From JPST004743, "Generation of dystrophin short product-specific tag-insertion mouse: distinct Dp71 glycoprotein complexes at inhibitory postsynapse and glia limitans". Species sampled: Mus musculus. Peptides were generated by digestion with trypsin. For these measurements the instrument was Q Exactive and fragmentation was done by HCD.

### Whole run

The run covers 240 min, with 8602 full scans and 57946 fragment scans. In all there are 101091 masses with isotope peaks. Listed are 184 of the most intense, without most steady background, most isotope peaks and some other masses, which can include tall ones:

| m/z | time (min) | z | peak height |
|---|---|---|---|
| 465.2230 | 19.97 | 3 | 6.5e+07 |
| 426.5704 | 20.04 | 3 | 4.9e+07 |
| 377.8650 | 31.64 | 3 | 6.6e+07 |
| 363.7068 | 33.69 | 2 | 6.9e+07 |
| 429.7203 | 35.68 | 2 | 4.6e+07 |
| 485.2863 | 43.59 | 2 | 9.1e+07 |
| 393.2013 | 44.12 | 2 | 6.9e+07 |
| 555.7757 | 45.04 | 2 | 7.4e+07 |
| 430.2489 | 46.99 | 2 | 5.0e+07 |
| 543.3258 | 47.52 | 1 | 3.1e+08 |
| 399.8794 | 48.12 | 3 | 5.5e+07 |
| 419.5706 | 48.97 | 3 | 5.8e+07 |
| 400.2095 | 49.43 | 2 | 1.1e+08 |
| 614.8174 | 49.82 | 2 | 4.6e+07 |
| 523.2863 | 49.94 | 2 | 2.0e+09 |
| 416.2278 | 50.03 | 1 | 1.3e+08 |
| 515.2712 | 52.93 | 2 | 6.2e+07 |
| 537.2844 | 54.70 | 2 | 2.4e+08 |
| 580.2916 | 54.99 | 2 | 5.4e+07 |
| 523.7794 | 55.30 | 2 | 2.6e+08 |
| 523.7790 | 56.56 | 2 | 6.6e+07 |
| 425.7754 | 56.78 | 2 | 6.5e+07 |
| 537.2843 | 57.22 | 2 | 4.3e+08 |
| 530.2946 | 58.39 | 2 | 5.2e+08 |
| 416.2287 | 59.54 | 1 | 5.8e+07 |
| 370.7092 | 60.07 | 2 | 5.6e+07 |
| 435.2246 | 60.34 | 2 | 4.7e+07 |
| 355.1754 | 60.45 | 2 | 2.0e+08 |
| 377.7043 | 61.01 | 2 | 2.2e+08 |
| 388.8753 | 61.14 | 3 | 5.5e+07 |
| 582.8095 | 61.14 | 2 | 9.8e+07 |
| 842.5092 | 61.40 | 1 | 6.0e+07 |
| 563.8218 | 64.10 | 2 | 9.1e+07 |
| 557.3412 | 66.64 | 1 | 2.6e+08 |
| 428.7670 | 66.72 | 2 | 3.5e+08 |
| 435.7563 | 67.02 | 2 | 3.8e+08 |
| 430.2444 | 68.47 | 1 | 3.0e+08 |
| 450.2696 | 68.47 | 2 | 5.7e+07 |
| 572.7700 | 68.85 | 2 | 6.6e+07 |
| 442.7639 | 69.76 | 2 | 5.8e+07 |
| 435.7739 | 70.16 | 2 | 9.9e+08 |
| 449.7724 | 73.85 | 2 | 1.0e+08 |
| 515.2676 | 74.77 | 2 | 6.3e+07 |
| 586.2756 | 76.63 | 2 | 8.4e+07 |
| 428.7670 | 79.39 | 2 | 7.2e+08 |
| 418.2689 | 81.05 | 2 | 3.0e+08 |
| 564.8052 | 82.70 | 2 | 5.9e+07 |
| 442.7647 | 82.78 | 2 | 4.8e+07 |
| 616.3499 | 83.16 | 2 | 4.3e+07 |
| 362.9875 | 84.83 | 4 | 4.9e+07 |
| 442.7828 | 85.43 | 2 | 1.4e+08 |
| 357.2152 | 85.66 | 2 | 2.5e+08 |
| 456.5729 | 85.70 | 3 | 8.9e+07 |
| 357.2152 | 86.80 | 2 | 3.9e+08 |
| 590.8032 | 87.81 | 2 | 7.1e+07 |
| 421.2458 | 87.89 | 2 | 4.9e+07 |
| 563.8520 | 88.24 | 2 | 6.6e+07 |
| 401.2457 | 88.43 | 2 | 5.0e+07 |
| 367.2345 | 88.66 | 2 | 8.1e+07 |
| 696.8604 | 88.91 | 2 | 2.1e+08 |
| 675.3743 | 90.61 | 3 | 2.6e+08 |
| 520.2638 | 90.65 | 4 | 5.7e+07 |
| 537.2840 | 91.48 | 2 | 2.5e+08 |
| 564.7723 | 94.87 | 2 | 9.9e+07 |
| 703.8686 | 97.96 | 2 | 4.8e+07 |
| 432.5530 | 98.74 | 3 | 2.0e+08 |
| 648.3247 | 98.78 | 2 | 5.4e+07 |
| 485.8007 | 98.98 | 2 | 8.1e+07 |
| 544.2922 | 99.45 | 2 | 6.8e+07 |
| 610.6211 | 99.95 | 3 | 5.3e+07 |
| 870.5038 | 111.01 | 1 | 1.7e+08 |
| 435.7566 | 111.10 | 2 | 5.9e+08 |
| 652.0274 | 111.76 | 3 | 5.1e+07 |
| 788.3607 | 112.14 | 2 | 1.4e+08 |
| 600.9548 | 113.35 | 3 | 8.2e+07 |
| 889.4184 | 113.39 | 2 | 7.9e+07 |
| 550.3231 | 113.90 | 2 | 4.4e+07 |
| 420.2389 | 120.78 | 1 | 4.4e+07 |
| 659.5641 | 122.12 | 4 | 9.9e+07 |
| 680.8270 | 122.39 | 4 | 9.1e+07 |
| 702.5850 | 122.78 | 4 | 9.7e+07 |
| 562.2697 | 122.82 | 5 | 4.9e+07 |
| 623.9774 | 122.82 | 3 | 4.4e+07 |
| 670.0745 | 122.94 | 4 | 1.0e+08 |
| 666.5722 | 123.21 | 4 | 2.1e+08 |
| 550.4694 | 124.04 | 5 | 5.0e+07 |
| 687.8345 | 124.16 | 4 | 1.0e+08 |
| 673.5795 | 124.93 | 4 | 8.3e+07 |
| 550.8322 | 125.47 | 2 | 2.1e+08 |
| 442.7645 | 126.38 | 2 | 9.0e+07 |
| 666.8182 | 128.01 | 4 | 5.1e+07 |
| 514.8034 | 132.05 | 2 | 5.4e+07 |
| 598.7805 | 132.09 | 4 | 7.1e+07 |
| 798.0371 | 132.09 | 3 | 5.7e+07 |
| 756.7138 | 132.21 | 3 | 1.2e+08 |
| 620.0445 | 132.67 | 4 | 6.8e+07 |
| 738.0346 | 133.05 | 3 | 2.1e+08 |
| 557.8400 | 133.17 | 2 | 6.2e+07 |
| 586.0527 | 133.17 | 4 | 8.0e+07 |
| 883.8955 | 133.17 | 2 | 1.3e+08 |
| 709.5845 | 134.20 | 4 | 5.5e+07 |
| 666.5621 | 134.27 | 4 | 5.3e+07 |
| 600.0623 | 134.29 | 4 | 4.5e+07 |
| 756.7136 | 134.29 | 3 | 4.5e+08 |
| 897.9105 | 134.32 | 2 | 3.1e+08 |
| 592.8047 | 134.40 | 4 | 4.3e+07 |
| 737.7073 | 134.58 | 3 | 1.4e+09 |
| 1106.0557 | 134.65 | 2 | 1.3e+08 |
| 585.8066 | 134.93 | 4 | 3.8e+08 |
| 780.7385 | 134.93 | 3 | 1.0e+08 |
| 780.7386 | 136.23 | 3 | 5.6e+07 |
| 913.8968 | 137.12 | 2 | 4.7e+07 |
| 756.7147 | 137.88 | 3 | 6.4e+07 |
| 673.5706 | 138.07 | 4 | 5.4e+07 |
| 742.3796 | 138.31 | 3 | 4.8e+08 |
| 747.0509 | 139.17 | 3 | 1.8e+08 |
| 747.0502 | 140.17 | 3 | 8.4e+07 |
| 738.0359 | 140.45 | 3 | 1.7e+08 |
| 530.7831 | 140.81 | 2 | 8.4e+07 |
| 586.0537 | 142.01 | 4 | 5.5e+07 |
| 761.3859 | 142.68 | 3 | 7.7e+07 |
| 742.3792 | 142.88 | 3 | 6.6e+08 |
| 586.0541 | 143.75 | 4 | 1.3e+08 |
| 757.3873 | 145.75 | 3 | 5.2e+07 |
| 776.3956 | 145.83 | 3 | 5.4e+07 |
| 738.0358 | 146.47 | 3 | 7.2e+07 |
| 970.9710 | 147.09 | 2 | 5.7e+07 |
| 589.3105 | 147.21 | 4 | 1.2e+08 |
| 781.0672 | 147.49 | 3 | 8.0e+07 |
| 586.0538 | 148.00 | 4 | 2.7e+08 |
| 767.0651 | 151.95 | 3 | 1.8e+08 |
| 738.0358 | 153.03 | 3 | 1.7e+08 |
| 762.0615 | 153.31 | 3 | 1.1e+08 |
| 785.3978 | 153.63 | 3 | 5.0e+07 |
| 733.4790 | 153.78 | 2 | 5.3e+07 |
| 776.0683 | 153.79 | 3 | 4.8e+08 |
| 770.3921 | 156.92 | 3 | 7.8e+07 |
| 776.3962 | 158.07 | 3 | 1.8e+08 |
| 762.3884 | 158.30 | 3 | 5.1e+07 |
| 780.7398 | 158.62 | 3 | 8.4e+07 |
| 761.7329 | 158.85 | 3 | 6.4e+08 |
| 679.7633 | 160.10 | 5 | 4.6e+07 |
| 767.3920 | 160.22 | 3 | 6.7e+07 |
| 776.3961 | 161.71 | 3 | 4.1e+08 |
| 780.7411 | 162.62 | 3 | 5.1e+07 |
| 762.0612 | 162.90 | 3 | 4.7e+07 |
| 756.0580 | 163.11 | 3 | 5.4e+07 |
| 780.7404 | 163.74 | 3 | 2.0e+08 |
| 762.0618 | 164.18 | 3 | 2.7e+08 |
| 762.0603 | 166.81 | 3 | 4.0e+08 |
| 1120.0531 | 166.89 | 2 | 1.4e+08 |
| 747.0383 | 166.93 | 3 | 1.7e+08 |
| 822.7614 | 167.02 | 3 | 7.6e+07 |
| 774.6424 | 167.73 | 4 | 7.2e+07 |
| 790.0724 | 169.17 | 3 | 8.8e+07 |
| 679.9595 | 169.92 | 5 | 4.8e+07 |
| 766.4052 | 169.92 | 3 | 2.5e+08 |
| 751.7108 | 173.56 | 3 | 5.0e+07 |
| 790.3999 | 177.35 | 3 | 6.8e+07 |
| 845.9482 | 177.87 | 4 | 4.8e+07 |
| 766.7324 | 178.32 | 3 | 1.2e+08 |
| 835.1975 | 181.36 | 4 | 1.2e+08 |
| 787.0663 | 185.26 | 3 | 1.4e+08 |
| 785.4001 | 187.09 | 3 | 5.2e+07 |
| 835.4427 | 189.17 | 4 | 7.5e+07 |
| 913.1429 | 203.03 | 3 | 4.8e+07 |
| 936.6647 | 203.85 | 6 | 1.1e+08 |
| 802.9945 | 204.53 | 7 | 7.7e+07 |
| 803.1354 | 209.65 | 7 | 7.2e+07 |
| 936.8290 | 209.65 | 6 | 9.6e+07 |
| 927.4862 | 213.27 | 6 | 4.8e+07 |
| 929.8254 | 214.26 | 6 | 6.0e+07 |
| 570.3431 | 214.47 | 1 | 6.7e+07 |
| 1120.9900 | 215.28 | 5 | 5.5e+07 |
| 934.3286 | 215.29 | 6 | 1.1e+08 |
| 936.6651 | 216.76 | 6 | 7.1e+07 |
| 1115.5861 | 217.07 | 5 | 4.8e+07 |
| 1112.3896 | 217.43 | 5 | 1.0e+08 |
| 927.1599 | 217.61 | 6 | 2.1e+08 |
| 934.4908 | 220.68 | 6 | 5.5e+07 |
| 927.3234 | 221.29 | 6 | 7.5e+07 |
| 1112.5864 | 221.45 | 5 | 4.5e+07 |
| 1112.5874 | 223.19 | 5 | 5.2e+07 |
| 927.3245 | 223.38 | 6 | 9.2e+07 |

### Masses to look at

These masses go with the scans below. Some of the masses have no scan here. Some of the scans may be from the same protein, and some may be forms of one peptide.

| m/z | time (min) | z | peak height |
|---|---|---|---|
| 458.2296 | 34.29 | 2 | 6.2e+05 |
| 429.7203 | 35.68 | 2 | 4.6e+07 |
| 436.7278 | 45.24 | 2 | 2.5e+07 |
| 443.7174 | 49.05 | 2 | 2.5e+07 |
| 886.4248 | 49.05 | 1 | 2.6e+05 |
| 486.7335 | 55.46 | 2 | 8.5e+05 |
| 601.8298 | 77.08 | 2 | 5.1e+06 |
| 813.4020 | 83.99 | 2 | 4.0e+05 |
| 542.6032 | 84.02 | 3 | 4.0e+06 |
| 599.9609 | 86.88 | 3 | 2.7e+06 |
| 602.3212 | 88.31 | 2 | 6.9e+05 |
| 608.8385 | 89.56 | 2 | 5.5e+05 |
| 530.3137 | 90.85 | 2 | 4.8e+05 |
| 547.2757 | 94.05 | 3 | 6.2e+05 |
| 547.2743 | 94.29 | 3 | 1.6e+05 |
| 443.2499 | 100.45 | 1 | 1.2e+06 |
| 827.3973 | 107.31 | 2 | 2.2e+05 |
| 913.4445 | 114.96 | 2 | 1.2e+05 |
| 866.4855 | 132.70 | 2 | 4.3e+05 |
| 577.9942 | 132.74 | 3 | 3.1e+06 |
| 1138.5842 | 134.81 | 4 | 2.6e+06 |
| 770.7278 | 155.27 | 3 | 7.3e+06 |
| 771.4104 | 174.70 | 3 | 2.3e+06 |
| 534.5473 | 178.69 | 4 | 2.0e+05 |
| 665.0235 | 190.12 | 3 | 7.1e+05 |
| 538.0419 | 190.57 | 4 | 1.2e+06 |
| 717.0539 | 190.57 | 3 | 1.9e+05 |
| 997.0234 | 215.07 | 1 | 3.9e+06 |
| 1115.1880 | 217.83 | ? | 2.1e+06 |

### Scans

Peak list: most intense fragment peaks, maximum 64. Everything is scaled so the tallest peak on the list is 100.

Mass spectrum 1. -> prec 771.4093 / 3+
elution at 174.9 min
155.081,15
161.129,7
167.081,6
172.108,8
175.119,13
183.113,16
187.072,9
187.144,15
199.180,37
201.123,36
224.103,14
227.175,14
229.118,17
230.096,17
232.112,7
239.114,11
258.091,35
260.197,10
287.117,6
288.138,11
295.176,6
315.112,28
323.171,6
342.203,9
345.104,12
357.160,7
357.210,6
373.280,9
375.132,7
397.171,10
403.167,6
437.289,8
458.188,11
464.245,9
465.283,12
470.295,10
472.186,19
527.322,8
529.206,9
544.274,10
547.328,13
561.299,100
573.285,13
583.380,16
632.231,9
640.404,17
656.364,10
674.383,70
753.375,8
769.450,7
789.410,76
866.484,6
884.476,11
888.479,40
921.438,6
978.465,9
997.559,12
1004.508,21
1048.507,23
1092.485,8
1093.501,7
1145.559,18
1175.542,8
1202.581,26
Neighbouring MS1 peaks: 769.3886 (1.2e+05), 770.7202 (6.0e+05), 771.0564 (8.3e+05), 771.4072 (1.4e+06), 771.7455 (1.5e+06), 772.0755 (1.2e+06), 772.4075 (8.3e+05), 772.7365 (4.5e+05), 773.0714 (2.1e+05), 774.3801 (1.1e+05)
Peptide: EVEGLKDLLLGPC[Carbamidomethyl]VDLPTTSR
Confidence in the match: confident
Assigned peaks: 175.119 -> y1 +R, 464.245 -> y4 +TTS, 561.299 -> y5 +P, 674.383 -> y6 +L, 789.410 -> y7 +D, 888.479 -> y8 +V, 1048.507 -> y9 +C[Carbamidomethyl], 1145.559 -> y10 +P, 573.285 -> y10²⁺, 1202.581 -> y11 +G, 229.118 -> b2 +EV, 656.364 -> b6, 884.476 -> b8 +DL, 997.559 -> b9 +L, 544.274 -> y5-NH3, 397.171 -> b4-H2O, 753.375 -> b7-H2O, 201.123 -> a2, 155.081 -> GP internal, 187.072 -> EG internal, 199.180 -> LL-CO internal, 227.175 -> LL internal, 230.096 -> PC[Carbamidomethyl]-CO internal, 258.091 -> PC[Carbamidomethyl] internal, 315.112 -> GPC[Carbamidomethyl] internal, 342.203 -> DLL internal, 357.160 -> PC[Carbamidomethyl]V internal, 375.132 -> C[Carbamidomethyl]VD internal, 470.295 -> LKDL internal, 472.186 -> PC[Carbamidomethyl]VD internal

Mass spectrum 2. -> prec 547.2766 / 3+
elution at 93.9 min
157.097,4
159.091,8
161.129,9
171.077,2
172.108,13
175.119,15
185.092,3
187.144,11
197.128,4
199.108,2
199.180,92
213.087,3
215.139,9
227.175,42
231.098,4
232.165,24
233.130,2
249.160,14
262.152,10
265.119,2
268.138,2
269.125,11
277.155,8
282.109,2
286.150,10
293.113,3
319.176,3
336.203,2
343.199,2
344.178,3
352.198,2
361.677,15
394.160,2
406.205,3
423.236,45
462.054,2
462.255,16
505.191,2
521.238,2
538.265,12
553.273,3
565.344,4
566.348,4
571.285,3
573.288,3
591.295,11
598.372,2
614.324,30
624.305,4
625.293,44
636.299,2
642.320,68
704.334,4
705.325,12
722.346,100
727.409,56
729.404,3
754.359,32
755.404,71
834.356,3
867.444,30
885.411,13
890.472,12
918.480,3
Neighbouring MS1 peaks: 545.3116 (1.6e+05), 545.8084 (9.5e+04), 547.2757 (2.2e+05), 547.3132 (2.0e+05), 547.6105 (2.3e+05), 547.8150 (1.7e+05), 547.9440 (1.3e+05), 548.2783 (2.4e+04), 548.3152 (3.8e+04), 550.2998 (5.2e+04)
Peptide: ERPTSAIYPSDSFR[Methyl]
Confidence in the match: likely
Assigned peaks: 336.203 -> y2 +FR[Methyl], 423.236 -> y3 +S, 538.265 -> y4 +D, 625.293 -> y5 +S, 722.346 -> y6 +P, 361.677 -> y6²⁺, 885.411 -> y7 +Y, 286.150 -> b2 +ER, 571.285 -> b5 +PTS, 642.320 -> b6 +A, 755.404 -> b7 +I, 172.108 -> y1-NH3, 319.176 -> y2-NH3, 406.205 -> y3-NH3, 521.238 -> y4-NH3, 704.334 -> y6-H2O, 705.325 -> y6-NH3, 268.138 -> b2-H2O, 269.125 -> b2-NH3, 553.273 -> b5-H2O, 624.305 -> b6-H2O, 614.324 -> a6, 727.409 -> a7, 157.097 -> PS-CO internal, 185.092 -> PS internal, 199.108 -> PT internal, 249.160 -> IY-CO internal, 277.155 -> IY internal

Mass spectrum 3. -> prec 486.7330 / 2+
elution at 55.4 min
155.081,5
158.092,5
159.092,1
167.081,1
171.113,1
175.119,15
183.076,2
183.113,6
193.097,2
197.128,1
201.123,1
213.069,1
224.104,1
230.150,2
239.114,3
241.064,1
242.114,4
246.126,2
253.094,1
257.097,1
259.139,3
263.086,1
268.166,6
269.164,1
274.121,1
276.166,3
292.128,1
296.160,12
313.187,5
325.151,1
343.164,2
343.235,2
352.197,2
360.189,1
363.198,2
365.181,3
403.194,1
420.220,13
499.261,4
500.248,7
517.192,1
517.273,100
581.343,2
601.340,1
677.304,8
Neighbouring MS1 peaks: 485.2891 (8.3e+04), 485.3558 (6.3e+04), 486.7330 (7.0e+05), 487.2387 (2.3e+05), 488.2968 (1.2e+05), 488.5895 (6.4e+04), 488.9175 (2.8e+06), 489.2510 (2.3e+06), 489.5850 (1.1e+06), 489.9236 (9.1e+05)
Peptide: [Gln->pyro-Glu]-QALC[Carbamidomethyl]PGSTR
Confidence in the match: confident
Assigned peaks: 175.119 -> y1 +R, 276.166 -> y2 +T, 363.198 -> y3 +S, 420.220 -> y4 +G, 517.273 -> y5 +P, 259.139 -> y5²⁺, 677.304 -> y6 +C[Carbamidomethyl], 183.076 -> b2 +[Gln->pyro-Glu]-QA, 296.160 -> b3 +L, 158.092 -> y1-NH3, 403.194 -> y4-NH3, 499.261 -> y5-H2O, 500.248 -> y5-NH3, 155.081 -> a2, 268.166 -> a3, 224.104 -> PGS-H2O internal, 242.114 -> PGS internal, 246.126 -> LC[Carbamidomethyl]-CO internal, 274.121 -> LC[Carbamidomethyl] internal, 343.164 -> PGST internal

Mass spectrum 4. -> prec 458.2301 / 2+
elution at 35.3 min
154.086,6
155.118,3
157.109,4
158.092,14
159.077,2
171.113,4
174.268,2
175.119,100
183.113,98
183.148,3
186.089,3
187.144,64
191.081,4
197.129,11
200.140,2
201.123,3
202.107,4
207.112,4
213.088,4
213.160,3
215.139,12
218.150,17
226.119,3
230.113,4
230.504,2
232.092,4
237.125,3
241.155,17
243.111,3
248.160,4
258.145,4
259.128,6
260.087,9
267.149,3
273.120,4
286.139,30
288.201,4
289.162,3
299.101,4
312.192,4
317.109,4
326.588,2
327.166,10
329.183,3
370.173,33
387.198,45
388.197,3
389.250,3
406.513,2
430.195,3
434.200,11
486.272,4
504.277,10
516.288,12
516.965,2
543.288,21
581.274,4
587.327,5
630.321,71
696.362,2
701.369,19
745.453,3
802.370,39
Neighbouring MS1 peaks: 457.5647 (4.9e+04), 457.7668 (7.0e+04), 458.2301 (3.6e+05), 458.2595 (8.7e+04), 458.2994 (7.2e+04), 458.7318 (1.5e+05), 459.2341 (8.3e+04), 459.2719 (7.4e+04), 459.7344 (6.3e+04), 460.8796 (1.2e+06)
Peptide: LD[Carbamidomethyl]SGVPDR
Confidence in the match: probable
Assigned peaks: 175.119 -> y1 +R, 387.198 -> y3 +PD, 486.272 -> y4 +V, 543.288 -> y5 +G, 630.321 -> y6 +S, 802.370 -> y7 +D[Carbamidomethyl], 286.139 -> b2 +LD[Carbamidomethyl], 430.195 -> b4 +SG, 157.109 -> y1-H2O, 158.092 -> y1-NH3, 273.120 -> y2-NH3, 370.173 -> y3-NH3, 258.145 -> a2, 197.129 -> VP internal, 213.088 -> PD internal, 232.092 -> D[Carbamidomethyl]S-CO internal, 260.087 -> D[Carbamidomethyl]S internal, 299.101 -> D[Carbamidomethyl]SG-H2O internal, 317.109 -> D[Carbamidomethyl]SG internal

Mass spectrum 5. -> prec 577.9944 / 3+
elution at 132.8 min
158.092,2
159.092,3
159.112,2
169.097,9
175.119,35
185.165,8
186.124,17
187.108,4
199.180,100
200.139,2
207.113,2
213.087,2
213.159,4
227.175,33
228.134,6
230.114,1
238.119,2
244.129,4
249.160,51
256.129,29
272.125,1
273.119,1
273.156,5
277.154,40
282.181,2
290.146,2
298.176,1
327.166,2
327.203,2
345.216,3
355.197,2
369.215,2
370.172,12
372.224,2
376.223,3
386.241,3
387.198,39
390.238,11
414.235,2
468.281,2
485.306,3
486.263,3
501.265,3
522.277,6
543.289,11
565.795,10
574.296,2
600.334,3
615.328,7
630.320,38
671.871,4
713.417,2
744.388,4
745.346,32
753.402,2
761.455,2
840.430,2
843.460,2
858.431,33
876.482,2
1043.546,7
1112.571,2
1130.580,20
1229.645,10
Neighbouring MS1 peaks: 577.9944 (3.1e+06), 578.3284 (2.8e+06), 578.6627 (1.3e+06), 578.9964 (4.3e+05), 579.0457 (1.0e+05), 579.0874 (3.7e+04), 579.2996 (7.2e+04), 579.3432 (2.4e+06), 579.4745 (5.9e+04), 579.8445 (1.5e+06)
Against scan 4, this peptide measures about 816.52 Da heavier. The peaks in common include scan 4's y1, y3, y4, y5 and y6.
Peptide: LIYLVSK[Carbamidomethyl]LDSGVPDR
Confidence in the match: probable
Assigned peaks: 175.119 -> y1 +R, 290.146 -> y2 +D, 387.198 -> y3 +P, 486.263 -> y4 +V, 543.289 -> y5 +G, 630.320 -> y6 +S, 745.346 -> y7 +D, 858.431 -> y8 +L, 1043.546 -> y9 +K[Carbamidomethyl], 522.277 -> y9²⁺, 1130.580 -> y10 +S, 565.795 -> y10²⁺, 1229.645 -> y11 +V, 615.328 -> y11²⁺, 671.871 -> y12²⁺ +L, 753.402 -> y13²⁺ +Y, 227.175 -> b2 +LI, 390.238 -> b3 +Y, 158.092 -> y1-NH3, 273.119 -> y2-NH3, 370.172 -> y3-NH3, 1112.571 -> y10-H2O, 372.224 -> b3-H2O, 199.180 -> a2, 159.112 -> VS-CO internal, 169.097 -> VS-H2O internal, 185.165 -> LV-CO internal, 187.108 -> VS internal, 213.087 -> PD internal, 213.159 -> LV internal, 244.129 -> SGV internal, 249.160 -> IY-CO internal, 273.156 -> SK[Carbamidomethyl] internal, 277.154 -> IY internal, 376.223 -> YLV internal, 386.241 -> SK[Carbamidomethyl]L internal, 414.235 -> K[Carbamidomethyl]LD internal, 485.306 -> LVSK[Carbamidomethyl] internal, 501.265 -> SK[Carbamidomethyl]LD internal

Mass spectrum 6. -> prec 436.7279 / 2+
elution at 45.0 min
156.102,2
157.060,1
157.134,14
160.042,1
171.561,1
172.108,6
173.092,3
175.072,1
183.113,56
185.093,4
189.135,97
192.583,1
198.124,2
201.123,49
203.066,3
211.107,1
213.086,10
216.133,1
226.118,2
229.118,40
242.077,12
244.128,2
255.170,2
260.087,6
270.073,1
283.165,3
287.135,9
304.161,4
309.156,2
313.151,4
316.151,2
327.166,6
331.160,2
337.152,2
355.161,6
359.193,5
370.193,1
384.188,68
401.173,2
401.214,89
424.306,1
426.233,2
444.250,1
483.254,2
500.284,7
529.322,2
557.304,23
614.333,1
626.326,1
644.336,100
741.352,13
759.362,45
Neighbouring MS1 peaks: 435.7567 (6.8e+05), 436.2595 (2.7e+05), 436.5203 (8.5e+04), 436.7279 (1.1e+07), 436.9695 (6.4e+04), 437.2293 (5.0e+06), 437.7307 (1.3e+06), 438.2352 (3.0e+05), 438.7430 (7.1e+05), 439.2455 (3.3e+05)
Peptide: LDSGVPDR[Methyl]
Confidence in the match: probable
Assigned peaks: 189.135 -> y1 +R[Methyl], 304.161 -> y2 +D, 401.214 -> y3 +P, 500.284 -> y4 +V, 557.304 -> y5 +G, 644.336 -> y6 +S, 759.362 -> y7 +D, 229.118 -> b2 +LD, 316.151 -> b3 +S, 172.108 -> y1-NH3, 287.135 -> y2-NH3, 384.188 -> y3-NH3, 483.254 -> y4-NH3, 626.326 -> y6-H2O, 741.352 -> y7-H2O, 211.107 -> b2-H2O, 355.161 -> b4-H2O, 201.123 -> a2, 175.072 -> DS-CO internal, 185.093 -> PD-CO internal, 203.066 -> DS internal, 213.086 -> PD internal, 226.118 -> SGV-H2O internal, 242.077 -> DSG-H2O internal, 244.128 -> SGV internal, 260.087 -> DSG internal

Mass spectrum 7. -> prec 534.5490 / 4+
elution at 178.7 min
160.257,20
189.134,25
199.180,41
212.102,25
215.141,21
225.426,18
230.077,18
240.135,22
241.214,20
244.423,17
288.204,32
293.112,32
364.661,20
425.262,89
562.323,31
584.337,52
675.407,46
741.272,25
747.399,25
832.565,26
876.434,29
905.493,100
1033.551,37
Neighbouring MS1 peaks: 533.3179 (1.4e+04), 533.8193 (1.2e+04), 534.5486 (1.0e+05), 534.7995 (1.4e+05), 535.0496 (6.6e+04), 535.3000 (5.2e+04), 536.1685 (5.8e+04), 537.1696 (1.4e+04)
Peptide: KQDVIYELIQTELHHVR[Methyl]
Confidence in the match: probable
Assigned peaks: 189.134 -> y1 +R[Methyl], 288.204 -> y2 +V, 425.262 -> y3 +H, 562.323 -> y4 +H, 675.407 -> y5 +L, 905.493 -> y7 +TE, 1033.551 -> y8 +Q, 584.337 -> b5, 747.399 -> b6 +Y, 876.434 -> b7 +E, 240.135 -> b2-NH3, 293.112 -> YE internal

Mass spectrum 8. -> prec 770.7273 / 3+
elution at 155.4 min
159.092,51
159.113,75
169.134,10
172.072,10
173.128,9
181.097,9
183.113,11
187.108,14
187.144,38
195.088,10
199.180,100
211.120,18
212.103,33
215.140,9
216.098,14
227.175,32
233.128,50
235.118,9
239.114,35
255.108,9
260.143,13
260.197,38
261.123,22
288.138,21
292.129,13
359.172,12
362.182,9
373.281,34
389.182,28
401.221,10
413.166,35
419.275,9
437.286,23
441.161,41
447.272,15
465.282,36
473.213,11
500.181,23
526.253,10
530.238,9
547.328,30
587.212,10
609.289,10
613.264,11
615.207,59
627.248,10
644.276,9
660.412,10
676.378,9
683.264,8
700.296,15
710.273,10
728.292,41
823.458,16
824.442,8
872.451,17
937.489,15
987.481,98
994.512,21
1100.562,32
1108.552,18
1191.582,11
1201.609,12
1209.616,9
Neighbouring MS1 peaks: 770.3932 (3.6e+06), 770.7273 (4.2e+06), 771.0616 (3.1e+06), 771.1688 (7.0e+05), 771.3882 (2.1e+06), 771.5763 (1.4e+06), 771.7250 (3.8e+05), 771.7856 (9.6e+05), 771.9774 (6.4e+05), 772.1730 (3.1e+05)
Peptide: none found

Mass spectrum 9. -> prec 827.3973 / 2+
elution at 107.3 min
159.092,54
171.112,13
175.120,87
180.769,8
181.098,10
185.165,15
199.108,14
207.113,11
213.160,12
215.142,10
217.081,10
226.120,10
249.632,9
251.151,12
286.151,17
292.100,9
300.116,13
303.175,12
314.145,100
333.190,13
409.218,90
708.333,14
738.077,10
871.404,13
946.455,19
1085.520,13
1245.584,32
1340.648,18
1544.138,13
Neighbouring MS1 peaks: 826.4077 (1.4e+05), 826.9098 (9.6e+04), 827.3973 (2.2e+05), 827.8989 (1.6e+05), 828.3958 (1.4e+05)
Peptide: [Formyl]-ERPTSAIYPSDSFR
Confidence in the match: unlikely
Assigned peaks: 175.120 -> y1 +R, 409.218 -> y3 +SF, 708.333 -> y6 +PSD, 871.404 -> y7 +Y, 1340.648 -> y12, 314.145 -> b2 +[Formyl]-ER, 946.455 -> b8, 1245.584 -> b11 +PSD, 286.151 -> a2, 171.112 -> PT-CO internal, 181.098 -> PT-H2O internal, 199.108 -> PT internal

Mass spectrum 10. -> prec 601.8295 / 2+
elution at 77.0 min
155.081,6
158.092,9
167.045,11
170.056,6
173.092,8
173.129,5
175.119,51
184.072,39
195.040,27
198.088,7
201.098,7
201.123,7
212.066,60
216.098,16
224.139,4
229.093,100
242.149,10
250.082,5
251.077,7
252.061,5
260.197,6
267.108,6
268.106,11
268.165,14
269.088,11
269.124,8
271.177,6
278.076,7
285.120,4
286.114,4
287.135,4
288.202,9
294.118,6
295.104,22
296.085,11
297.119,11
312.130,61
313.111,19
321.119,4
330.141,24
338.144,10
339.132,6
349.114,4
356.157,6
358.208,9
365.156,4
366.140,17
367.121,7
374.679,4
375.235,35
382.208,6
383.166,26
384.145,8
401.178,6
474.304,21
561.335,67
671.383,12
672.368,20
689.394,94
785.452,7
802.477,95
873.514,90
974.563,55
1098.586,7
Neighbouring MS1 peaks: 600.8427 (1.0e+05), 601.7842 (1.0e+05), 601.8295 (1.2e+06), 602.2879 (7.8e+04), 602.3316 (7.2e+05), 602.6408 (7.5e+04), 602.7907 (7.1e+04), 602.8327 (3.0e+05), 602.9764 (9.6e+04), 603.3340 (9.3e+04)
Peptide: NNTALQSVSLR
Confidence in the match: confident
Assigned peaks: 175.119 -> y1 +R, 288.202 -> y2 +L, 375.235 -> y3 +S, 474.304 -> y4 +V, 561.335 -> y5 +S, 689.394 -> y6 +Q, 802.477 -> y7 +L, 873.514 -> y8 +A, 974.563 -> y9 +T, 229.093 -> b2 +NN, 330.141 -> b3 +T, 401.178 -> b4 +A, 158.092 -> y1-NH3, 271.177 -> y2-NH3, 358.208 -> y3-NH3, 671.383 -> y6-H2O, 672.368 -> y6-NH3, 785.452 -> y7-NH3, 212.066 -> b2-NH3, 312.130 -> b3-H2O, 313.111 -> b3-NH3, 383.166 -> b4-H2O, 201.098 -> a2, 155.081 -> TA-H2O internal, 173.092 -> TA internal, 173.129 -> SL-CO internal, 198.088 -> NT-H2O internal, 201.123 -> SL internal, 216.098 -> NT internal, 242.149 -> LQ internal, 269.124 -> NTA-H2O internal, 287.135 -> NTA internal

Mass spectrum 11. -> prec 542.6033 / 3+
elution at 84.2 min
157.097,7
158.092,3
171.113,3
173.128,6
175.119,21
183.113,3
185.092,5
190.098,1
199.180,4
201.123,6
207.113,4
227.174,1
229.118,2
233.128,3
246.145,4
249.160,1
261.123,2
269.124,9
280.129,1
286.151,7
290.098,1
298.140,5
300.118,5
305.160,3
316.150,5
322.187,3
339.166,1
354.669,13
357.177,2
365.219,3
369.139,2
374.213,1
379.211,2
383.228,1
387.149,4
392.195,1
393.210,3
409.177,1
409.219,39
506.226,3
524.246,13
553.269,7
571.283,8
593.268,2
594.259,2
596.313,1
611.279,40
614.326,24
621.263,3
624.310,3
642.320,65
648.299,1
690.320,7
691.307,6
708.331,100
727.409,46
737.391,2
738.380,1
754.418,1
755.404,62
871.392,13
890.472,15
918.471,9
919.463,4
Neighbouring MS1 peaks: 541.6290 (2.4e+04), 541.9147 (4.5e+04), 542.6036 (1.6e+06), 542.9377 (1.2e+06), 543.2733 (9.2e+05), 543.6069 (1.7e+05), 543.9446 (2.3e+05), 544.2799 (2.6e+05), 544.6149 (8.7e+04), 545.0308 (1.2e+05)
Peptide: ERPTSAIYPSDSFR
Confidence in the match: confident
Assigned peaks: 175.119 -> y1 +R, 322.187 -> y2 +F, 409.219 -> y3 +S, 524.246 -> y4 +D, 611.279 -> y5 +S, 708.331 -> y6 +P, 354.669 -> y6²⁺, 871.392 -> y7 +Y, 286.151 -> b2 +ER, 571.283 -> b5 +PTS, 642.320 -> b6 +A, 755.404 -> b7 +I, 918.471 -> b8 +Y, 158.092 -> y1-NH3, 305.160 -> y2-NH3, 392.195 -> y3-NH3, 593.268 -> y5-H2O, 690.320 -> y6-H2O, 691.307 -> y6-NH3, 269.124 -> b2-NH3, 553.269 -> b5-H2O, 624.310 -> b6-H2O, 737.391 -> b7-H2O, 738.380 -> b7-NH3, 614.326 -> a6, 727.409 -> a7, 890.472 -> a8, 157.097 -> PS-CO internal, 185.092 -> PS internal, 233.128 -> YP-CO internal, 261.123 -> YP internal, 290.098 -> SDS internal, 300.118 -> PSD internal, 357.177 -> PTSA internal, 387.149 -> PSDS internal

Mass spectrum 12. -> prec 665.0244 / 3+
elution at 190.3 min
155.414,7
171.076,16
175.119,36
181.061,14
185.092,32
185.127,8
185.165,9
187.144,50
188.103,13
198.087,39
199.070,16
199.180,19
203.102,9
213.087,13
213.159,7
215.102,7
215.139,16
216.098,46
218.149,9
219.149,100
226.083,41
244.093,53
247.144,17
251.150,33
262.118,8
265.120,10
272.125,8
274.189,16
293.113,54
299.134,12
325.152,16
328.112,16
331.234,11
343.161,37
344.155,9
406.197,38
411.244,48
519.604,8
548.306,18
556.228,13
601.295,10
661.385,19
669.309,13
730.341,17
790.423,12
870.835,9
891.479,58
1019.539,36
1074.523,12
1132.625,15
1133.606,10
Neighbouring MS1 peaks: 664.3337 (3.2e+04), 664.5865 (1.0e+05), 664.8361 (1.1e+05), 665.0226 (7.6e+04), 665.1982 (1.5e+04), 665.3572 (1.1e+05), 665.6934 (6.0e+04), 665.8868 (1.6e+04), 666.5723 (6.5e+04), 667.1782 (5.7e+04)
Peptide: QDVIYELIQTELHHVR
Confidence in the match: confident
Assigned peaks: 175.119 -> y1 +R, 274.189 -> y2 +V, 411.244 -> y3 +H, 548.306 -> y4 +H, 661.385 -> y5 +L, 790.423 -> y6 +E, 891.479 -> y7 +T, 1019.539 -> y8 +Q, 1132.625 -> y9 +I, 244.093 -> b2 +QD, 343.161 -> b3 +V, 226.083 -> b2-H2O, 325.152 -> b3-H2O, 601.295 -> b5-H2O, 730.341 -> b6-H2O, 216.098 -> a2, 185.165 -> VI-CO internal, 213.159 -> VI internal, 215.102 -> DV internal, 251.150 -> LH internal, 265.120 -> YE-CO internal, 293.113 -> YE internal, 406.197 -> IYE internal

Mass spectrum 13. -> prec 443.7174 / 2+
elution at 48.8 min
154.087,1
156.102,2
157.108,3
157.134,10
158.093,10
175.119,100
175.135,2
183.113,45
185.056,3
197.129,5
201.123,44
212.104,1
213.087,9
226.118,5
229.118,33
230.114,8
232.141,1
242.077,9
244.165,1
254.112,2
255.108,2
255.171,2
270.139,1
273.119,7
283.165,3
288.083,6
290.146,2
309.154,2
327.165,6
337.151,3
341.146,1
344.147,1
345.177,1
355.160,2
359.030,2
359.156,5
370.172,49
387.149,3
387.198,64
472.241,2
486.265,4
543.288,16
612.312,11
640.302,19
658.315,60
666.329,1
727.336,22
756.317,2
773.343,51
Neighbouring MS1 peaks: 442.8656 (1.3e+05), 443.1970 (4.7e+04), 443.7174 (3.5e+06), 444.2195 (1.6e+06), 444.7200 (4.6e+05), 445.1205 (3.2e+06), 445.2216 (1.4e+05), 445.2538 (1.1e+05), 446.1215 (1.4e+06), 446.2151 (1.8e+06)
Against scan 4, the neutral mass is about 29.03 Da lighter. The peaks in common include scan 4's y1, y3, y4 and y5. Shifted by that mass: scan 4's y7 to 773.343.
Peptide: LDS[Formyl]GVPDR
Confidence in the match: probable
Assigned peaks: 175.119 -> y1 +R, 290.146 -> y2 +D, 387.198 -> y3 +P, 486.265 -> y4 +V, 543.288 -> y5 +G, 658.315 -> y6 +S[Formyl], 773.343 -> y7 +D, 229.118 -> b2 +LD, 344.147 -> b3 +S[Formyl], 157.108 -> y1-H2O, 158.093 -> y1-NH3, 273.119 -> y2-NH3, 370.172 -> y3-NH3, 640.302 -> y6-H2O, 756.317 -> y7-NH3, 201.123 -> a2, 197.129 -> VP internal, 213.087 -> PD internal, 288.083 -> DS[Formyl]G internal, 387.149 -> DS[Formyl]GV internal

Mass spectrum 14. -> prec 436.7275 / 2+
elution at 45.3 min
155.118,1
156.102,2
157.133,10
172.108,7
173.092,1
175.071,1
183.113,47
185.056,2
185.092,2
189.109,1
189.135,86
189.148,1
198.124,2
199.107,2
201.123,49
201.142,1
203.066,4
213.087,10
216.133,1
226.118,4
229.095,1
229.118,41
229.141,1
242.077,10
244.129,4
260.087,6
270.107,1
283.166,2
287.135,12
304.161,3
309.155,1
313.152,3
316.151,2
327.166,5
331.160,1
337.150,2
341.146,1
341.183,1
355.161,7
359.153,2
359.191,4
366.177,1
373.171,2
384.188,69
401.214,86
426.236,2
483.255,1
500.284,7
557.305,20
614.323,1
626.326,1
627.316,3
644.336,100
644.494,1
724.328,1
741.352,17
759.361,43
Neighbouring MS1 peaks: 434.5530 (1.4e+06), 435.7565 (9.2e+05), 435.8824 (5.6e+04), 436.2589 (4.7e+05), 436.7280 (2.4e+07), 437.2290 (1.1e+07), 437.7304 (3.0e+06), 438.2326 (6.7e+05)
The same precursor as scan 6 and at about the same time. Shared peaks include scan 6's b3, y1, y2, y3, y4, y5, y6 and y7.
Peptide: LDSGVPDR[Methyl]
Confidence in the match: probable
Assigned peaks: 189.135 -> y1 +R[Methyl], 304.161 -> y2 +D, 401.214 -> y3 +P, 500.284 -> y4 +V, 557.305 -> y5 +G, 644.336 -> y6 +S, 759.361 -> y7 +D, 229.118 -> b2 +LD, 316.151 -> b3 +S, 373.171 -> b4 +G, 172.108 -> y1-NH3, 287.135 -> y2-NH3, 384.188 -> y3-NH3, 483.255 -> y4-NH3, 626.326 -> y6-H2O, 741.352 -> y7-H2O, 355.161 -> b4-H2O, 201.123 -> a2, 175.071 -> DS-CO internal, 185.056 -> DS-H2O internal, 185.092 -> PD-CO internal, 203.066 -> DS internal, 213.087 -> PD internal, 226.118 -> SGV-H2O internal, 242.077 -> DSG-H2O internal, 244.129 -> SGV internal, 260.087 -> DSG internal, 341.183 -> SGVP internal

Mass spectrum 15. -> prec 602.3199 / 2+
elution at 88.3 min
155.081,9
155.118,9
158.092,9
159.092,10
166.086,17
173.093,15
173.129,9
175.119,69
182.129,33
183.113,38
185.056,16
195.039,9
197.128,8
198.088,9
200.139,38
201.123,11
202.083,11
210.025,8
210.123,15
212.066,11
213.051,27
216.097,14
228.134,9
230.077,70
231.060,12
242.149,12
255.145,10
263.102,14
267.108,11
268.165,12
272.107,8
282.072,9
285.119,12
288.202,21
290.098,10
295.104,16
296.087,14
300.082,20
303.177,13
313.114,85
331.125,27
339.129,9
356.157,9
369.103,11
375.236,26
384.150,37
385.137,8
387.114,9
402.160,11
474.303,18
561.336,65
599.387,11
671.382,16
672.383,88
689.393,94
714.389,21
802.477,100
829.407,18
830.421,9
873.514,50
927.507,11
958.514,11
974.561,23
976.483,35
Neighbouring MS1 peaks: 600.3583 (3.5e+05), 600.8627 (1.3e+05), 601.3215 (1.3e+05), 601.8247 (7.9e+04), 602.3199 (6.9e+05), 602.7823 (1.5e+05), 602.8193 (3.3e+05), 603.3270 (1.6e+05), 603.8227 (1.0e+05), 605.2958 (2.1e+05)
Relative to scan 10, this peptide measures about 0.98 Da heavier. Recurring here: scan 10's y2, y3, y4, y5, y6, y7, y8 and y9. Moved by the same mass: that scan's b2 to 230.077, b3 to 331.125, b4 to 402.160.
Peptide: N[Deamidated]NTALQSVSLR
Confidence in the match: likely
Alternative assignments: NN[Deamidated]TALQSVSLR - unlikely
These differ only in where the modification sits.
Assigned peaks for the leading candidate: 175.119 -> y1 +R, 288.202 -> y2 +L, 375.236 -> y3 +S, 474.303 -> y4 +V, 561.336 -> y5 +S, 689.393 -> y6 +Q, 802.477 -> y7 +L, 873.514 -> y8 +A, 974.561 -> y9 +T, 230.077 -> b2 +N[Deamidated]N, 331.125 -> b3 +T, 402.160 -> b4 +A, 829.407 -> b8, 158.092 -> y1-NH3, 671.382 -> y6-H2O, 212.066 -> b2-H2O, 213.051 -> b2-NH3, 313.114 -> b3-H2O, 384.150 -> b4-H2O, 385.137 -> b4-NH3, 202.083 -> a2, 155.081 -> TA-H2O internal, 173.093 -> TA internal, 173.129 -> SL-CO internal, 183.113 -> SL-H2O internal, 198.088 -> NT-H2O internal, 201.123 -> SL internal, 216.097 -> NT internal, 242.149 -> LQ internal

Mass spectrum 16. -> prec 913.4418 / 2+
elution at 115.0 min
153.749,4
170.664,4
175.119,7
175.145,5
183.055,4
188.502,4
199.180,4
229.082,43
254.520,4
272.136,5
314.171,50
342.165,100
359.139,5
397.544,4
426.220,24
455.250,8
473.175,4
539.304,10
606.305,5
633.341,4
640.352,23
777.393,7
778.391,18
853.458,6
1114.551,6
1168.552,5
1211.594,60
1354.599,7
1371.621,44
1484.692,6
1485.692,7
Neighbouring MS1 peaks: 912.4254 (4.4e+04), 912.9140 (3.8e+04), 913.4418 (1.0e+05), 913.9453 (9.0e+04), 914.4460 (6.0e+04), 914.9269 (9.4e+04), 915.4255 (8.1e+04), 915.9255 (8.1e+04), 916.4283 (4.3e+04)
Peptide: [Formyl]-EALIC[Carbamidomethyl]PTC[Carbamidomethyl]NVTIHNR
Confidence in the match: probable
Assigned peaks: 175.119 -> y1 +R, 426.220 -> y3 +HN, 539.304 -> y4 +I, 640.352 -> y5 +T, 853.458 -> y7 +NV, 1114.551 -> y9 +TC[Carbamidomethyl], 1211.594 -> y10 +P, 606.305 -> y10²⁺, 1371.621 -> y11 +C[Carbamidomethyl], 229.082 -> b2 +[Formyl]-EA, 342.165 -> b3 +L, 455.250 -> b4 +I, 272.136 -> y2-NH3, 1354.599 -> y11-NH3, 314.171 -> a3, 359.139 -> C[Carbamidomethyl]PT internal

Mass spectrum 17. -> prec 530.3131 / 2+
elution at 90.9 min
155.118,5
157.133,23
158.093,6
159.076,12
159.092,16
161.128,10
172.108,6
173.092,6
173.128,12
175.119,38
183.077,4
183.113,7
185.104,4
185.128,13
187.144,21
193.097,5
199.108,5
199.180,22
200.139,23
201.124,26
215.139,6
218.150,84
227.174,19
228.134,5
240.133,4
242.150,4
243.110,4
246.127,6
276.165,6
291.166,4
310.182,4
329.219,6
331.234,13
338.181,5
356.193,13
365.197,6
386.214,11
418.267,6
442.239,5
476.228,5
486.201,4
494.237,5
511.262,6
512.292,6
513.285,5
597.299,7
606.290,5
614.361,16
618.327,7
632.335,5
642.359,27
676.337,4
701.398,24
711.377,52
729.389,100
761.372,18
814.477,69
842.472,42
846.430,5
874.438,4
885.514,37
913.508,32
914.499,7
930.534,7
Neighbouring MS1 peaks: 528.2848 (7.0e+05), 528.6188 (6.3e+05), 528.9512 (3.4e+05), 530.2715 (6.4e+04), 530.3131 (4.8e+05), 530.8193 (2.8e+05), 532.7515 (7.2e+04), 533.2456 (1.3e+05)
Peptide: [Formyl]-RGLSSLSLAK
Confidence in the match: likely
Alternative assignments: RGLS[Formyl]SLSLAK - unlikely
These differ only in where the modification sits.
Assigned peaks for the leading candidate: 218.150 -> y2 +AK, 331.234 -> y3 +L, 418.267 -> y4 +S, 185.104 -> b1 +[Formyl]-R, 442.239 -> b4 +GLS, 642.359 -> b6 +SL, 729.389 -> b7 +S, 365.197 -> b7²⁺, 842.472 -> b8 +L, 913.508 -> b9 +A, 200.139 -> y2-H2O, 201.124 -> y2-NH3, 338.181 -> b3-NH3, 511.262 -> b5-H2O, 711.377 -> b7-H2O, 356.193 -> b7-H2O²⁺, 614.361 -> a6, 701.398 -> a7, 814.477 -> a8, 885.514 -> a9, 157.133 -> LA-CO internal, 185.128 -> LA internal

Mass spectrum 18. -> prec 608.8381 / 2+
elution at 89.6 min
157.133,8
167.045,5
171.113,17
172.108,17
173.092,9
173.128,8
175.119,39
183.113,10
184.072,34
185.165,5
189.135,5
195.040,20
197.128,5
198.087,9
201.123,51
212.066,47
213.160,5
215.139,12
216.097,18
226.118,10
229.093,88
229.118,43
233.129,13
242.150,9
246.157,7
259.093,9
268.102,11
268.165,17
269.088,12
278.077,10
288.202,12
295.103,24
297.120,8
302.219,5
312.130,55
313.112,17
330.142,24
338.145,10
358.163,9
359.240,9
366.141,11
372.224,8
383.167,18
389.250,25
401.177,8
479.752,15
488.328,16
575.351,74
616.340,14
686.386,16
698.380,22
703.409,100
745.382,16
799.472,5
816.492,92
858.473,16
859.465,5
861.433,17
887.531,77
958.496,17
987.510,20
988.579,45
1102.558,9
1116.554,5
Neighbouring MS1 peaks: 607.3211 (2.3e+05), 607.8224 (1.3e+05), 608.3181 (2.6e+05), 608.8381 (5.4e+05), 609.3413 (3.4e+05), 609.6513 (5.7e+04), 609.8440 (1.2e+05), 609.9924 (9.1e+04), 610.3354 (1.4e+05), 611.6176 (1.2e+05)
Against scan 10, the neutral mass is about 14.02 Da heavier. The peaks in common include that scan's b2, b3 and b4. Shifted by that mass: scan 10's y1 to 189.135, y2 to 302.219, y3 to 389.250, y5 to 575.351, y6 to 703.409.
Peptide: NNTALQSVSLR[Methyl]
Confidence in the match: probable
Assigned peaks: 189.135 -> y1 +R[Methyl], 302.219 -> y2 +L, 389.250 -> y3 +S, 575.351 -> y5 +SV, 703.409 -> y6 +Q, 816.492 -> y7 +L, 887.531 -> y8 +A, 988.579 -> y9 +T, 229.093 -> b2 +NN, 330.142 -> b3 +T, 401.177 -> b4 +A, 172.108 -> y1-NH3, 372.224 -> y3-NH3, 686.386 -> y6-NH3, 799.472 -> y7-NH3, 212.066 -> b2-NH3, 312.130 -> b3-H2O, 313.112 -> b3-NH3, 383.167 -> b4-H2O, 173.092 -> TA internal, 173.128 -> SL-CO internal, 183.113 -> SL-H2O internal, 198.087 -> NT-H2O internal, 201.123 -> SL internal, 216.097 -> NT internal, 242.150 -> LQ internal

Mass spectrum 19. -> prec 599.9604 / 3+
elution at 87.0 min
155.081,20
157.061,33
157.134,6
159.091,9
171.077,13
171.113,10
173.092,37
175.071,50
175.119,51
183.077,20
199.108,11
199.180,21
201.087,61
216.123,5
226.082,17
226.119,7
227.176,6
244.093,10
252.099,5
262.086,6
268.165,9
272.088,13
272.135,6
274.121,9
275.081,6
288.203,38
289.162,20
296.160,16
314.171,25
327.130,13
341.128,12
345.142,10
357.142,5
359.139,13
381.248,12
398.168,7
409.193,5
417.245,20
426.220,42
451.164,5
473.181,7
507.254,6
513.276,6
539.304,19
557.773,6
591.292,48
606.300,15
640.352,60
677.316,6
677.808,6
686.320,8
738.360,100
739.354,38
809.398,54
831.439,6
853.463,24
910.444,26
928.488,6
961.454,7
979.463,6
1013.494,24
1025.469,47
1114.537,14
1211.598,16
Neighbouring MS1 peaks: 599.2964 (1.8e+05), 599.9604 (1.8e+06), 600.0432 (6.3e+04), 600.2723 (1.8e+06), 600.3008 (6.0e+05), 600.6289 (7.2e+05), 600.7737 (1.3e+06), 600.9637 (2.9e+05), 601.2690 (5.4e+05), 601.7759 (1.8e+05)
Compared with scan 16, the neutral mass is about 28.01 Da lighter. The peaks in common include scan 16's y1, y3, y4, y5, y7, y9, y10 and y10²⁺.
Peptide: EALIC[Carbamidomethyl]PTC[Carbamidomethyl]NVTIHNR
Confidence in the match: confident
Assigned peaks: 175.119 -> y1 +R, 289.162 -> y2 +N, 426.220 -> y3 +H, 539.304 -> y4 +I, 640.352 -> y5 +T, 853.463 -> y7 +NV, 1013.494 -> y8 +C[Carbamidomethyl], 507.254 -> y8²⁺, 1114.537 -> y9 +T, 557.773 -> y9²⁺, 1211.598 -> y10 +P, 606.300 -> y10²⁺, 686.320 -> y11²⁺ +C[Carbamidomethyl], 201.087 -> b2 +EA, 314.171 -> b3 +L, 272.135 -> y2-NH3, 409.193 -> y3-NH3, 677.316 -> y11-H2O²⁺, 677.808 -> y11-NH3²⁺, 183.077 -> b2-H2O, 296.160 -> b3-H2O, 173.092 -> a2, 341.128 -> C[Carbamidomethyl]PT-H2O internal, 359.139 -> C[Carbamidomethyl]PT internal, 473.181 -> PTC[Carbamidomethyl]N internal

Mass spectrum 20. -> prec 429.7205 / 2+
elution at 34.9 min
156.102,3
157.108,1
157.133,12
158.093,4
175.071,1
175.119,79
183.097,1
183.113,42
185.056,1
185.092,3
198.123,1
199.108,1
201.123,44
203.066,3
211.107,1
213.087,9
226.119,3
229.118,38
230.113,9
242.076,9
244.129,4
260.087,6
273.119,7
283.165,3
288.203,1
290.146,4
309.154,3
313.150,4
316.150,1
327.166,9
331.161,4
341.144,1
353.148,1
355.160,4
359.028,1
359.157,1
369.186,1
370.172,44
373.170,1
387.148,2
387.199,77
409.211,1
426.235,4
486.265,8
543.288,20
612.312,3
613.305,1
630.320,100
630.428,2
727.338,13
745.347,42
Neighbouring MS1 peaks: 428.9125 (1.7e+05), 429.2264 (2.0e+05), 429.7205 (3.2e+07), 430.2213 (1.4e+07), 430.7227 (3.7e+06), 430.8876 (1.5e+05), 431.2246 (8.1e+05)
Compared with scan 4, this peptide measures about 57.02 Da lighter. Shared peaks include scan 4's y1, y3, y4, y5 and y6. Shifted by that mass: that scan's b2 to 229.118, b4 to 373.170, y7 to 745.347.
Peptide: LDSGVPDR
Confidence in the match: confident
Assigned peaks: 175.119 -> y1 +R, 290.146 -> y2 +D, 387.199 -> y3 +P, 486.265 -> y4 +V, 543.288 -> y5 +G, 630.320 -> y6 +S, 745.347 -> y7 +D, 229.118 -> b2 +LD, 316.150 -> b3 +S, 373.170 -> b4 +G, 157.108 -> y1-H2O, 158.093 -> y1-NH3, 273.119 -> y2-NH3, 369.186 -> y3-H2O, 370.172 -> y3-NH3, 612.312 -> y6-H2O, 727.338 -> y7-H2O, 211.107 -> b2-H2O, 355.160 -> b4-H2O, 201.123 -> a2, 175.071 -> DS-CO internal, 185.056 -> DS-H2O internal, 185.092 -> PD-CO internal, 203.066 -> DS internal, 213.087 -> PD internal, 226.119 -> SGV-H2O internal, 242.076 -> DSG-H2O internal, 244.129 -> SGV internal, 260.087 -> DSG internal, 359.157 -> DSGV internal

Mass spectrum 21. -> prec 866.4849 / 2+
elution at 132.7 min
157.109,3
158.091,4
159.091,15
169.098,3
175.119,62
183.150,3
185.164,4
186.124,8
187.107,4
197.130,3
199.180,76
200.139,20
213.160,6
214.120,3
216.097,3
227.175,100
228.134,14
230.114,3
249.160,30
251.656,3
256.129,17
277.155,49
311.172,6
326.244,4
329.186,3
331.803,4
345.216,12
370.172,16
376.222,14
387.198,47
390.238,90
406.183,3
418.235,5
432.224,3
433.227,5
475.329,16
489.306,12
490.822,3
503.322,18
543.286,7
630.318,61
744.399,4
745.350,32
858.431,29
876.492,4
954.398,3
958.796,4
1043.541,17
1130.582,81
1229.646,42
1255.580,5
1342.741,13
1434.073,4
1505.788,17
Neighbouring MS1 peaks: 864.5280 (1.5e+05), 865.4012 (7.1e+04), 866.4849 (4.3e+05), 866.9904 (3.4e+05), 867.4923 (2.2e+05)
Same neutral mass as scan 5, in a different charge state and at about the same time. Shared peaks include that scan's y3, y5, y6, y7, y8, y9, y10 and y11.
Peptide: LIYLVSK[Carbamidomethyl]LDSGVPDR
Confidence in the match: probable
Assigned peaks: 175.119 -> y1 +R, 387.198 -> y3 +PD, 543.286 -> y5 +GV, 630.318 -> y6 +S, 745.350 -> y7 +D, 858.431 -> y8 +L, 1043.541 -> y9 +K[Carbamidomethyl], 1130.582 -> y10 +S, 1229.646 -> y11 +V, 1342.741 -> y12 +L, 1505.788 -> y13 +Y, 227.175 -> b2 +LI, 390.238 -> b3 +Y, 503.322 -> b4 +L, 157.109 -> y1-H2O, 158.091 -> y1-NH3, 370.172 -> y3-NH3, 744.399 -> y13-H2O²⁺, 199.180 -> a2, 475.329 -> a4, 169.098 -> VS-H2O internal, 185.164 -> LV-CO internal, 187.107 -> VS internal, 197.130 -> VP internal, 213.160 -> LV internal, 249.160 -> IY-CO internal, 277.155 -> IY internal, 376.222 -> YLV internal, 489.306 -> IYLV internal

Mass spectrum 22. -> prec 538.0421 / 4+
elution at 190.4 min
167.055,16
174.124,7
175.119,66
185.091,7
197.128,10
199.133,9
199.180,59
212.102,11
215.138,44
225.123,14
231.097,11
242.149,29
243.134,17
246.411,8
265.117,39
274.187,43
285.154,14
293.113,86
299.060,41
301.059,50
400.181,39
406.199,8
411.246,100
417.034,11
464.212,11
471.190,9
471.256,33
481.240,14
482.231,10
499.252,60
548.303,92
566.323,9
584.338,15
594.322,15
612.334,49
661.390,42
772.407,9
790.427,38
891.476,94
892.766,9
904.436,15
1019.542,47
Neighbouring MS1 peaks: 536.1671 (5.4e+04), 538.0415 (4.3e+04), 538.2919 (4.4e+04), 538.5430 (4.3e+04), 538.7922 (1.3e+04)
Compared with scan 12, the neutral mass is about 156.09 Da heavier. The peaks in common include that scan's y1, y2, y3, y4, y5, y6, y7 and y8. Moved by the same mass: that scan's b2 to 400.181 (b3 here), b3 to 499.252 (b4 here).
Peptide: [Formyl]-KQDVIYELIQTELHHVR
Confidence in the match: probable
Assigned peaks: 175.119 -> y1 +R, 274.187 -> y2 +V, 411.246 -> y3 +H, 548.303 -> y4 +H, 661.390 -> y5 +L, 790.427 -> y6 +E, 891.476 -> y7 +T, 1019.542 -> y8 +Q, 285.154 -> b2 +[Formyl]-KQ, 400.181 -> b3 +D, 499.252 -> b4 +V, 612.334 -> b5 +I, 904.436 -> b7 +YE, 481.240 -> b4-H2O, 594.322 -> b5-H2O, 471.256 -> a4, 584.338 -> a5, 215.138 -> EL-CO internal, 225.123 -> EL-H2O internal, 231.097 -> TE internal, 242.149 -> IQ internal, 243.134 -> EL internal, 265.117 -> YE-CO internal, 293.113 -> YE internal, 406.199 -> IYE internal

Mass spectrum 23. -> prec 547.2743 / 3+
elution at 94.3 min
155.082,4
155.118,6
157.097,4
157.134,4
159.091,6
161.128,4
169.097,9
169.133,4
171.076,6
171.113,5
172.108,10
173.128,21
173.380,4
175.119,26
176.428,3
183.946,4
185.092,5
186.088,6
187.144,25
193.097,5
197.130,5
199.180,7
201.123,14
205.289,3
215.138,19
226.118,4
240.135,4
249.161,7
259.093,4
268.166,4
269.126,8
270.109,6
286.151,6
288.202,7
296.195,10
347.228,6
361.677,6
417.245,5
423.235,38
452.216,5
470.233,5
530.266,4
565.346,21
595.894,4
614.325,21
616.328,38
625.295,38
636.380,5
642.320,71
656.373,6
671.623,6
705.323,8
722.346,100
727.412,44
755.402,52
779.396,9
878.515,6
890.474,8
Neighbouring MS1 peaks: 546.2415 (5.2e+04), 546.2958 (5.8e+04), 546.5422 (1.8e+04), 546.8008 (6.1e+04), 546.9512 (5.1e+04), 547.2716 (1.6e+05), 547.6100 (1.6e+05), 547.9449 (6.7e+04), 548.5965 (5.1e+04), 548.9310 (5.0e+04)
Peptide: ERPTSAIYPSDSFR[Methyl]
Confidence in the match: unlikely
Assigned peaks: 423.235 -> y3 +SFR[Methyl], 625.295 -> y5 +SD, 722.346 -> y6 +P, 361.677 -> y6²⁺, 286.151 -> b2 +ER, 642.320 -> b6, 755.402 -> b7 +I, 172.108 -> y1-NH3, 705.323 -> y6-NH3, 269.126 -> b2-NH3, 614.325 -> a6, 727.412 -> a7, 157.097 -> PS-CO internal, 185.092 -> PS internal

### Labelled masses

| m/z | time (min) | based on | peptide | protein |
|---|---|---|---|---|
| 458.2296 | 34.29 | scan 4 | LD[Carbamidomethyl]SGVPDR | Ig-like domain-containing protein (I6L998) |
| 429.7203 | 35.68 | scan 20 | LDSGVPDR | Ig-like domain-containing protein (I6L998) |
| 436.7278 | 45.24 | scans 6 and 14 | LDSGVPDR[Methyl] | Ig-like domain-containing protein (I6L998) |
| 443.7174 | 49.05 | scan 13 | LDS[Formyl]GVPDR | Ig-like domain-containing protein (I6L998) |
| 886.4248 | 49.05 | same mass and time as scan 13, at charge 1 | LDS[Formyl]GVPDR | Ig-like domain-containing protein (I6L998) |
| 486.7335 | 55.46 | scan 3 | [Gln->pyro-Glu]-QALC[Carbamidomethyl]PGSTR | Arhgef2 |
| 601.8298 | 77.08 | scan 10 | NNTALQSVSLR | Arhgef2 |
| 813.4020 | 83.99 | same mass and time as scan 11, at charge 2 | ERPTSAIYPSDSFR | Arhgef2 |
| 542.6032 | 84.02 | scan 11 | ERPTSAIYPSDSFR | Arhgef2 |
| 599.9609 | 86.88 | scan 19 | EALIC[Carbamidomethyl]PTC[Carbamidomethyl]NVTIHNR | Arhgef2 |
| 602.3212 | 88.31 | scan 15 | N[Deamidated]NTALQSVSLR (site uncertain) | Arhgef2 |
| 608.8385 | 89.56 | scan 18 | NNTALQSVSLR[Methyl] | Arhgef2 |
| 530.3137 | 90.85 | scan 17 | [Formyl]-RGLSSLSLAK (uncertain) | Arhgef2, if the peptide is right |
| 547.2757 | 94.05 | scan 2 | ERPTSAIYPSDSFR[Methyl] (uncertain) | Arhgef2, if the peptide is right |
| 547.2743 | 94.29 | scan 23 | ERPTSAIYPSDSFR[Methyl] (only a guess) | Arhgef2, if the peptide is right |
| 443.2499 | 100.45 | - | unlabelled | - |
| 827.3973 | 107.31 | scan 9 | [Formyl]-ERPTSAIYPSDSFR (only a guess) | Arhgef2, if the peptide is right |
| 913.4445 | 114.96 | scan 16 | [Formyl]-EALIC[Carbamidomethyl]PTC[Carbamidomethyl]NVTIHNR | Arhgef2 |
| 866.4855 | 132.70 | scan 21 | LIYLVSK[Carbamidomethyl]LDSGVPDR | Ig-like domain-containing protein (I6L998) |
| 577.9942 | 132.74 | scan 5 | LIYLVSK[Carbamidomethyl]LDSGVPDR | Ig-like domain-containing protein (I6L998) |
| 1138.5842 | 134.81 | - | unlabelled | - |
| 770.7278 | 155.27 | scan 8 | unlabelled | - |
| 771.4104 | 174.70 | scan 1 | EVEGLKDLLLGPC[Carbamidomethyl]VDLPTTSR | a variant or close relative of Arhgef2 |
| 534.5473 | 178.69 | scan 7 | KQDVIYELIQTELHHVR[Methyl] | Arhgef2 |
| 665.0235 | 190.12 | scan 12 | QDVIYELIQTELHHVR | Arhgef2 |
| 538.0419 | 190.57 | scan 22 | [Formyl]-KQDVIYELIQTELHHVR | Arhgef2 |
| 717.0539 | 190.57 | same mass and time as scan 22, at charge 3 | [Formyl]-KQDVIYELIQTELHHVR | Arhgef2 |
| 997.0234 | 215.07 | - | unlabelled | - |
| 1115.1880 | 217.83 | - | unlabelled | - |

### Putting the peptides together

- Scans 1, 3, 7, 10, 11, 12, 15, 16, 18, 19 and 22: 7 peptides of Rho guanine nucleotide exchange factor 2 (Arhgef2, Q60875) or of its close relatives. Scans 2, 9, 17 and 23 may belong here too.
- Scans 4, 5, 6, 13, 14, 20 and 21: 2 peptides of Ig-like domain-containing protein (I6L998). These scans cover residues 72-86 of its 149 residues.